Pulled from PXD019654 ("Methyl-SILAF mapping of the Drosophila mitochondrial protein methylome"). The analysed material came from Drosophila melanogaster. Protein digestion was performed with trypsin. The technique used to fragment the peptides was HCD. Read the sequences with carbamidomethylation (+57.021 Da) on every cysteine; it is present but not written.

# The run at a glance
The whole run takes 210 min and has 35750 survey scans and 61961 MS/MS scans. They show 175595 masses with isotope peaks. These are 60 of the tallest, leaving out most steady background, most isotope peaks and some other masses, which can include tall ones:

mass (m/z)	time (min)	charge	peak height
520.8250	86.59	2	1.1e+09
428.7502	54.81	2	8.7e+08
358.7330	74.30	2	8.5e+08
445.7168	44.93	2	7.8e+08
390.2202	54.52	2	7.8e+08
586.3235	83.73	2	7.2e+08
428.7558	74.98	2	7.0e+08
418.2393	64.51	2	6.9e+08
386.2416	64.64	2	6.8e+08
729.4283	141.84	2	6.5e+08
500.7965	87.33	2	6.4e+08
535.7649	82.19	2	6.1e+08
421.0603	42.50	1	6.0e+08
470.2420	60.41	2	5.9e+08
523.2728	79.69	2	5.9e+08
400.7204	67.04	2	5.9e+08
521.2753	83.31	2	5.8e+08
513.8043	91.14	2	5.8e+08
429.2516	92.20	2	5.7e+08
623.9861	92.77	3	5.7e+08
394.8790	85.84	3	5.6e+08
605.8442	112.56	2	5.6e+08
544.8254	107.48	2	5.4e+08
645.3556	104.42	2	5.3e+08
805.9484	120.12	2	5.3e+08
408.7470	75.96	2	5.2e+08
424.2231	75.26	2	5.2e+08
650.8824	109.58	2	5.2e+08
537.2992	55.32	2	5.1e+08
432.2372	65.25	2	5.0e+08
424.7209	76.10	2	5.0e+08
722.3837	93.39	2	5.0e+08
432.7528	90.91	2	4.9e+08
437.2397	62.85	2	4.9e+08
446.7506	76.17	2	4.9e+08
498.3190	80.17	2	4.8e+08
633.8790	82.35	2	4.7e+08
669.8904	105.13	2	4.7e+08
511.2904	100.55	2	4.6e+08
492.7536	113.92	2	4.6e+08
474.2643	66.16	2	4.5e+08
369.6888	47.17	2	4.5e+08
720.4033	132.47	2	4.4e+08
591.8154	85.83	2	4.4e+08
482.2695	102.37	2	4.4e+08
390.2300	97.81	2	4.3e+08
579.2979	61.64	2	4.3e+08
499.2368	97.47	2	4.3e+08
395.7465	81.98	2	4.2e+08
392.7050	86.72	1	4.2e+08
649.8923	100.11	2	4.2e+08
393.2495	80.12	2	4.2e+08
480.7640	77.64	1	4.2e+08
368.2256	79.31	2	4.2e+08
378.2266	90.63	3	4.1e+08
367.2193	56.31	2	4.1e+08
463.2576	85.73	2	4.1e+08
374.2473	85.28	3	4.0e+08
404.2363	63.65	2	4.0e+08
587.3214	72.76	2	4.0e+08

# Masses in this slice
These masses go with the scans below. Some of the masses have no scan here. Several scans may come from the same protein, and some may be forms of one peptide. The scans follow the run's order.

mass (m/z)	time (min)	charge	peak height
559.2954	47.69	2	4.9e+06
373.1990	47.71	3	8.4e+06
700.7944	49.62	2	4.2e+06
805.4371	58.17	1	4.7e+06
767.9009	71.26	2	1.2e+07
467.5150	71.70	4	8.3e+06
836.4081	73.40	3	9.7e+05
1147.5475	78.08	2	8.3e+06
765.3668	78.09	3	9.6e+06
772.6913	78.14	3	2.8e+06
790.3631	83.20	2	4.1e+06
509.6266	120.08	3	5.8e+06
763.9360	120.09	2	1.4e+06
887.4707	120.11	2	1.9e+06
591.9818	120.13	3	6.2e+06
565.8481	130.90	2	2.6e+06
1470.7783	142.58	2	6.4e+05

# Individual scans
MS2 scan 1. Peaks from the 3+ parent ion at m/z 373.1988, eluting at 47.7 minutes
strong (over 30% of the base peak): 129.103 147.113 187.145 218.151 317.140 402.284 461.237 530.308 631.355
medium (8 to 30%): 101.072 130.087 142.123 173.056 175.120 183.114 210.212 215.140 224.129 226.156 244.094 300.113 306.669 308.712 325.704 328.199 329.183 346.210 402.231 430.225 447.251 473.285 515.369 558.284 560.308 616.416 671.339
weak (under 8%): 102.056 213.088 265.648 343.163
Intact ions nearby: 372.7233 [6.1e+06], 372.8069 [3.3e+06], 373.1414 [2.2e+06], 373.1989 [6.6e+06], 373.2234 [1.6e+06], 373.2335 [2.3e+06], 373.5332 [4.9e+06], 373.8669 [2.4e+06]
Top candidate: CRLQVDQAK (confidence 99%)
What each peak is: 147.113 y(1), 218.151 y(2), 346.210 y(3), 461.237 y(4), 560.308 y(5), 317.140 b(2), 430.225 b(3), 558.284 b(4), 329.183 b(5)²⁺, 129.103 y(1)-H2O, 130.087 y(1)-NH3, 328.199 y(3)-H2O, 671.339 y(6)-NH3, 300.113 b(2)-NH3, 402.231 a(3), 343.163 int. QVD, 101.072 imm Q

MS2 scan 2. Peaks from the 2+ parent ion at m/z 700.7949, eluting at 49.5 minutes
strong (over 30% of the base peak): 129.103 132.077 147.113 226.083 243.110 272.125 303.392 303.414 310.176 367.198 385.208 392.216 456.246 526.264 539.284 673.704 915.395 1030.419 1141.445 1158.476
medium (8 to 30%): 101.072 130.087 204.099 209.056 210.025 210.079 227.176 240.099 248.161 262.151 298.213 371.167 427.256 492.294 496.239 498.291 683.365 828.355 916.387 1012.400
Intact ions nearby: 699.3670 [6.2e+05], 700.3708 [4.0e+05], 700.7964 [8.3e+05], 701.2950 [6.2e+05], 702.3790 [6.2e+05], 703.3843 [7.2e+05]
Top candidate: NQQDSCEFGSTK (confidence 99%)
What each peak is: 147.113 y(1), 248.161 y(2), 392.216 y(4), 539.284 y(5), 828.355 y(7), 915.395 y(8), 1030.419 y(9), 1158.476 y(10), 243.110 b(2), 371.167 b(3), 129.103 y(1)-H2O, 130.087 y(1)-NH3, 1012.400 y(9)-H2O, 1141.445 y(10)-NH3, 226.083 b(2)-NH3, 101.072 imm Q

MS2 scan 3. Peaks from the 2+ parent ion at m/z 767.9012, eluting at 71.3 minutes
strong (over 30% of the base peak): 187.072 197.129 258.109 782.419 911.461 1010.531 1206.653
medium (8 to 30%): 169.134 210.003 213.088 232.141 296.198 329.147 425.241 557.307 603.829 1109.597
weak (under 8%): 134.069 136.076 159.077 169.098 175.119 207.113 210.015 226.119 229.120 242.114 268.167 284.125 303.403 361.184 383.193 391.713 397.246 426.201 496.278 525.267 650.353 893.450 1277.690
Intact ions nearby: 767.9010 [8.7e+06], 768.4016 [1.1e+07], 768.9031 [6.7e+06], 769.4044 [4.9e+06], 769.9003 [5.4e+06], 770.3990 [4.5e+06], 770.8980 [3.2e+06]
Top candidate: DAAAPVVEPQPVEGR (confidence 99%)
What each peak is: 175.119 y(1), 232.141 y(2), 361.184 y(3), 557.307 y(5), 782.419 y(7), 391.713 y(7)²⁺, 911.461 y(8), 1010.531 y(9), 1109.597 y(10), 1206.653 y(11), 603.829 y(11)²⁺, 1277.690 y(12), 187.072 b(2), 258.109 b(3), 329.147 b(4), 426.201 b(5), 525.267 b(6), 893.450 y(8)-H2O, 159.077 a(2), 169.098 int. AP, 169.134 int. PV-CO, 197.129 int. PV, 226.119 int. PQ, 229.120 int. VE, 268.167 int. APV, 296.198 int. PVV, 383.193 int. PVEG, 425.241 int. PVVE, 650.353 int. PVVEPQ

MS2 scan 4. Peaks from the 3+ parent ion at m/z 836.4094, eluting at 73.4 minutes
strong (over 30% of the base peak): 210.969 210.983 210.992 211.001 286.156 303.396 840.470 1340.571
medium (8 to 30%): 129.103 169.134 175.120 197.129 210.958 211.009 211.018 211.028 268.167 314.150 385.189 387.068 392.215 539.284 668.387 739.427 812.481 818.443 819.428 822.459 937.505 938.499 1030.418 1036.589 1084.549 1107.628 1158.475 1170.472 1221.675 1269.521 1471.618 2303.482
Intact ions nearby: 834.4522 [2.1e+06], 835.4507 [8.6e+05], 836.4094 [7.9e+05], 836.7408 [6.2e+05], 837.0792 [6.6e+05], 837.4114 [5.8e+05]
Compared with scan 2, the neutral mass is about 1106.63 Da heavier. Shared peaks include that scan's y(4), y(5), y(9) and y(10).
Top candidate: GRQIAAAATPVANQQDSCEFGSTK (confidence 90%)
What each peak is: 392.215 y(4), 539.284 y(5), 1030.418 y(9), 1158.475 y(10), 1471.618 y(13), 668.387 b(7), 739.427 b(8), 840.470 b(9), 1036.589 b(11), 1107.628 b(12), 1221.675 b(13), 129.103 y(1)-H2O, 1269.521 y(11)-NH3, 822.459 b(9)-H2O, 812.481 a(9), 268.167 int. PVA

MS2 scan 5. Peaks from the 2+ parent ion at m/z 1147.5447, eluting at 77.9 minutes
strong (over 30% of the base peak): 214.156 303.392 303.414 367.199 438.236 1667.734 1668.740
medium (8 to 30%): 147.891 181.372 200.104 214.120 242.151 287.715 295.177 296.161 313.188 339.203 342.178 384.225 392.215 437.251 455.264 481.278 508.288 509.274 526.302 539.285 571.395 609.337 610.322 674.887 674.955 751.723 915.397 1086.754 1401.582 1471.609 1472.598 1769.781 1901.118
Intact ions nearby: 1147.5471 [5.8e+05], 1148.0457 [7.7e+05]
Relative to scan 4, this peptide measures about 213.13 Da lighter. Shared peaks include that scan's y(4), y(5) and y(13). Moved by the same mass: that scan's b(7) to 455.264 (b(5) here), b(8) to 526.302 (b(6) here).
Top candidate: QIAAAATPVANQQDSCEFGSTK (confidence 90%)
What each peak is: 392.215 y(4), 539.285 y(5), 915.397 y(8), 1471.609 y(13), 1667.734 y(15), 242.151 b(2), 313.188 b(3), 384.225 b(4), 455.264 b(5), 526.302 b(6), 295.177 b(3)-H2O, 296.161 b(3)-NH3, 367.199 b(4)-NH3, 437.251 b(5)-H2O, 438.236 b(5)-NH3, 508.288 b(6)-H2O, 509.274 b(6)-NH3, 609.337 b(7)-H2O, 610.322 b(7)-NH3, 214.156 a(2), 214.120 int. AAA, 1668.740 y(15) isotope

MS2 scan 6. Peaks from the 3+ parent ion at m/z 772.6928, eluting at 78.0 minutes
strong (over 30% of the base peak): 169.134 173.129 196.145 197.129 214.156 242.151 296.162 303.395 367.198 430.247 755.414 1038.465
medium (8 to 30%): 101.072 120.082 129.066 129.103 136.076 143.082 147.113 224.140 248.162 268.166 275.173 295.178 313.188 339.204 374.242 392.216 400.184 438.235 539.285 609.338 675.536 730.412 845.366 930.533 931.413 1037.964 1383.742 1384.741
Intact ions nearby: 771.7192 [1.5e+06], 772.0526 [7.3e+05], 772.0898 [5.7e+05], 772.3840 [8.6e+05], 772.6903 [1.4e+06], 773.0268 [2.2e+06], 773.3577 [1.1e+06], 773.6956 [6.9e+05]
Top candidate: QIAAAATPVANQQDSCEFGSTK with a sodium ion in place of a proton (+21.982 Da) (unlocalised) (confidence 40%)
What each peak is: 147.113 y(1), 248.162 y(2), 392.216 y(4), 539.285 y(5), 845.366 y(15)²⁺, 931.413 y(17)²⁺, 1037.964 y(20)²⁺, 242.151 b(2), 313.188 b(3), 129.103 y(1)-H2O, 224.140 b(2)-H2O, 295.178 b(3)-H2O, 296.162 b(3)-NH3, 367.198 b(4)-NH3, 438.235 b(5)-NH3, 609.338 b(7)-H2O, 101.072 a(1), 214.156 a(2), 143.082 int. AA, 169.134 int. PV-CO, 197.129 int. PV, 268.166 int. PVA, 120.082 imm F, 1038.465 y(20)²⁺ isotope

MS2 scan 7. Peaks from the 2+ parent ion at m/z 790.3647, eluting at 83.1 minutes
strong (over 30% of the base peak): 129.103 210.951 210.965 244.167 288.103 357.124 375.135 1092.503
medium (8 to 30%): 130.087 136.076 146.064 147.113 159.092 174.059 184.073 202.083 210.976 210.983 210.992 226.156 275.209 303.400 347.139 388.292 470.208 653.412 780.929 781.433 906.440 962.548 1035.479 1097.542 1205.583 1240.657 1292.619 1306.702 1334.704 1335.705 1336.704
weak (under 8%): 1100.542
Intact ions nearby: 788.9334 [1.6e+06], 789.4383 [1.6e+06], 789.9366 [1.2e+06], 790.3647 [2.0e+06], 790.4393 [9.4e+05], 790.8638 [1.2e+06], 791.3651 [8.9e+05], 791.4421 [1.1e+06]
Top candidate: [+42.0106]-MNSIGEDCNELKK (confidence 99%)
What each peak is: 147.113 y(1), 275.209 y(2), 388.292 y(3), 906.440 y(7), 1035.479 y(8), 1092.503 y(9), 1205.583 y(10), 1292.619 y(11), 174.059 b(1), 288.103 b(2), 375.135 b(3), 129.103 y(1)-H2O, 130.087 y(1)-NH3, 357.124 b(3)-H2O, 470.208 b(4)-H2O, 146.064 a(1), 347.139 a(3), 184.073 int. NS-H2O, 202.083 int. NS

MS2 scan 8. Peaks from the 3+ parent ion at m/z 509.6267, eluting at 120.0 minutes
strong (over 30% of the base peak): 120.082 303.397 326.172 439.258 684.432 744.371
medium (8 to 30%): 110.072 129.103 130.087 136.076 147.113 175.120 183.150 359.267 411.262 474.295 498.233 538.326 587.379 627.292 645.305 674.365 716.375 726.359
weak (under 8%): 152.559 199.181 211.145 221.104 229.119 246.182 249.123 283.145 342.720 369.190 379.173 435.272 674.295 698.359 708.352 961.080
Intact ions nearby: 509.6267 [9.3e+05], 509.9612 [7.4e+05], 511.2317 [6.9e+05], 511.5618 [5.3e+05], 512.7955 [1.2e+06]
Top candidate: GTTHTFVVPLDLVK (confidence 99%)
What each peak is: 147.113 y(1), 246.182 y(2), 359.267 y(3), 474.295 y(4), 587.379 y(5), 684.432 y(6), 342.720 y(6)²⁺, 498.233 b(5), 645.305 b(6), 744.371 b(7), 129.103 y(1)-H2O, 130.087 y(1)-NH3, 379.173 b(4)-H2O, 627.292 b(6)-H2O, 726.359 b(7)-H2O, 716.375 a(7), 183.150 int. PL-CO, 211.145 int. PL, 229.119 int. LD, 249.123 int. TF, 326.172 int. PLD, 439.258 int. PLDL, 538.326 int. PLDLV, 110.072 imm H, 120.082 imm F

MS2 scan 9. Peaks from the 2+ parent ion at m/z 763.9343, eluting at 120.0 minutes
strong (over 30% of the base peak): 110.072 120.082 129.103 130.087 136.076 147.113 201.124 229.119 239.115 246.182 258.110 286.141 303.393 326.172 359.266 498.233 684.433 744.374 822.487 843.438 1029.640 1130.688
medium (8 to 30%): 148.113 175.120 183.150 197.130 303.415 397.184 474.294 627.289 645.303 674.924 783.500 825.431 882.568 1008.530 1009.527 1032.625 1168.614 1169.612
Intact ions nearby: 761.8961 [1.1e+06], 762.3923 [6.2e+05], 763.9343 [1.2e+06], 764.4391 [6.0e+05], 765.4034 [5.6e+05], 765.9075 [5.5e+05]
Same neutral mass as scan 8, at another charge and at about the same time. The peaks in common include that scan's b(5), b(6), b(7), y(1), y(2), y(3), y(4) and y(6).
Top candidate: GTTHTFVVPLDLVK (confidence 99%)
What each peak is: 147.113 y(1), 246.182 y(2), 359.266 y(3), 474.294 y(4), 684.433 y(6), 783.500 y(7), 882.568 y(8), 1029.640 y(9), 1130.688 y(10), 397.184 b(4), 498.233 b(5), 645.303 b(6), 744.374 b(7), 843.438 b(8), 1168.614 b(11), 129.103 y(1)-H2O, 130.087 y(1)-NH3, 627.289 b(6)-H2O, 825.431 b(8)-H2O, 197.130 int. VP, 201.124 int. LD-CO, 229.119 int. LD, 239.115 int. TH, 326.172 int. PLD, 110.072 imm H, 120.082 imm F, 1169.612 b(11) isotope

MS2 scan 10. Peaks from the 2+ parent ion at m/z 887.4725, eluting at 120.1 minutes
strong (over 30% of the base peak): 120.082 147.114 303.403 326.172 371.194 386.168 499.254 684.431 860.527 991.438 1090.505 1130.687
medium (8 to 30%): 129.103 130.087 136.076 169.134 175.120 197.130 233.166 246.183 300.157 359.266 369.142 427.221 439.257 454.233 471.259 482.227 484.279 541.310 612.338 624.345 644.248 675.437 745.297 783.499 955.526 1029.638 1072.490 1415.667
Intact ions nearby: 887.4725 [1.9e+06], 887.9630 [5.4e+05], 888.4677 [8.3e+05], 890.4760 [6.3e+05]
Against scan 8, the neutral mass is about 247.07 Da heavier. The two peak together, so the shorter may have broken off the longer in the ion source. Recurring here: that scan's y(1), y(2), y(3) and y(6). Shifted by that mass: that scan's b(5) to 745.297 (b(7) here), b(7) to 991.438 (b(9) here).
Top candidate: SCGTTHTFVVPLDLVK (confidence 90%)
What each peak is: 147.114 y(1), 246.183 y(2), 359.266 y(3), 684.431 y(6), 783.499 y(7), 1029.638 y(9), 1130.687 y(10), 644.248 b(6), 745.297 b(7), 991.438 b(9), 1090.505 b(10), 1415.667 b(13), 129.103 y(1)-H2O, 130.087 y(1)-NH3, 1072.490 b(10)-H2O, 169.134 int. VP-CO, 197.130 int. VP, 326.172 int. PLD, 439.257 int. PLDL, 120.082 imm F

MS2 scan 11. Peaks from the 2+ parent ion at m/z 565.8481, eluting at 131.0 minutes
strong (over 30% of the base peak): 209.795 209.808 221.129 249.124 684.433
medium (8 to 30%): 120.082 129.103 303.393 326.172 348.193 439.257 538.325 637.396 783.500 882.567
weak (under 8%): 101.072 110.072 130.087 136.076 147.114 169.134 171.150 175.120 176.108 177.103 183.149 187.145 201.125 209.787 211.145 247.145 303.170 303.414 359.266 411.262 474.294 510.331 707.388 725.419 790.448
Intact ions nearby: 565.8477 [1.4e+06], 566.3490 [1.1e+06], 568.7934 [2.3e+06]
Against scan 9, this peptide measures about 396.17 Da lighter. The peaks in common include scan 9's y(1), y(3), y(4), y(6), y(7) and y(8). Moved by the same mass: scan 9's b(6) to 249.124 (b(2) here), b(7) to 348.193 (b(3) here).
Top candidate: TFVVPLDLVK (confidence 99%)
What each peak is: 147.114 y(1), 359.266 y(3), 474.294 y(4), 684.433 y(6), 783.500 y(7), 882.567 y(8), 249.124 b(2), 348.193 b(3), 129.103 y(1)-H2O, 130.087 y(1)-NH3, 221.129 a(2), 183.149 int. PL-CO, 211.145 int. PL, 247.145 int. FV, 326.172 int. PLD, 439.257 int. PLDL, 538.325 int. PLDLV, 120.082 imm F

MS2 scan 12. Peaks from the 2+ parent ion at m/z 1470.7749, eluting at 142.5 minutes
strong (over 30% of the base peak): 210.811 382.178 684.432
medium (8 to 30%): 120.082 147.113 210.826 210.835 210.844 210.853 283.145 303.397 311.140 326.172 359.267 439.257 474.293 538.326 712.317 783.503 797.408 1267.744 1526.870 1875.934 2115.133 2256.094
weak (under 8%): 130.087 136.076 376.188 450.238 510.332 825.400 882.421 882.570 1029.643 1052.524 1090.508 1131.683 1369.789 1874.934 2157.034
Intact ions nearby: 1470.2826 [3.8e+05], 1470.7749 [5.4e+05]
Top candidate: YFALCGIGGILSCGTTHTFVVPLDLVK as its M+2 isotope (confidence 99%)
What each peak is: 147.113 y(1), 359.267 y(3), 474.293 y(4), 684.432 y(6), 783.503 y(7), 882.570 y(8), 1029.643 y(9), 1267.744 y(11), 1526.870 y(14), 311.140 b(2), 382.178 b(3), 712.317 b(6), 825.400 b(7), 882.421 b(8), 1052.524 b(10), 130.087 y(1)-NH3, 283.145 a(2), 797.408 a(7), 326.172 int. PLD, 439.257 int. PLDL, 538.326 int. PLDLV, 120.082 imm F, 136.076 imm Y

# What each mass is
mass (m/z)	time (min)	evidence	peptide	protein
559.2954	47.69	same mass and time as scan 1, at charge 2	CRLQVDQAK	Mpcp2
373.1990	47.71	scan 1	CRLQVDQAK	Mpcp2
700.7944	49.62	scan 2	NQQDSCEFGSTK	Mpcp2
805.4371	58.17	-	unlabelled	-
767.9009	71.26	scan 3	DAAAPVVEPQPVEGR	Mpcp2
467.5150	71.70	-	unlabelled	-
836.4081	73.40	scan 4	GRQIAAAATPVANQQDSCEFGSTK	Mpcp2
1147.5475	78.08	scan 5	QIAAAATPVANQQDSCEFGSTK	Mpcp2
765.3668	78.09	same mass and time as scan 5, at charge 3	QIAAAATPVANQQDSCEFGSTK	Mpcp2
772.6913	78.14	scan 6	QIAAAATPVANQQDSCEFGSTK + a sodium ion in place of a proton (+21.982 Da) (site open) (only a guess)	Mpcp2, if the peptide is right
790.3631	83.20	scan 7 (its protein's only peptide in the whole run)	[+42.0106]-MNSIGEDCNELKK	Triap2 (rests on one peptide)
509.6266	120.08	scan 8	GTTHTFVVPLDLVK	Mpcp2
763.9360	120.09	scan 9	GTTHTFVVPLDLVK	Mpcp2
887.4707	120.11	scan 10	SCGTTHTFVVPLDLVK	Mpcp2
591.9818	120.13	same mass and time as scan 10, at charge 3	SCGTTHTFVVPLDLVK	Mpcp2
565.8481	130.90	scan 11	TFVVPLDLVK	Mpcp2
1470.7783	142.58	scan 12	YFALCGIGGILSCGTTHTFVVPLDLVK as its M+2 isotope	Mpcp2

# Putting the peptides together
- Scans 1, 2, 3, 4, 5, 8, 9, 10, 11 and 12: 9 peptides of Phosphate carrier protein, mitochondrial (Mpcp2, Q9XZE4). These scans cover residues 24-96 of its 356 residues. Scan 6 may belong here too.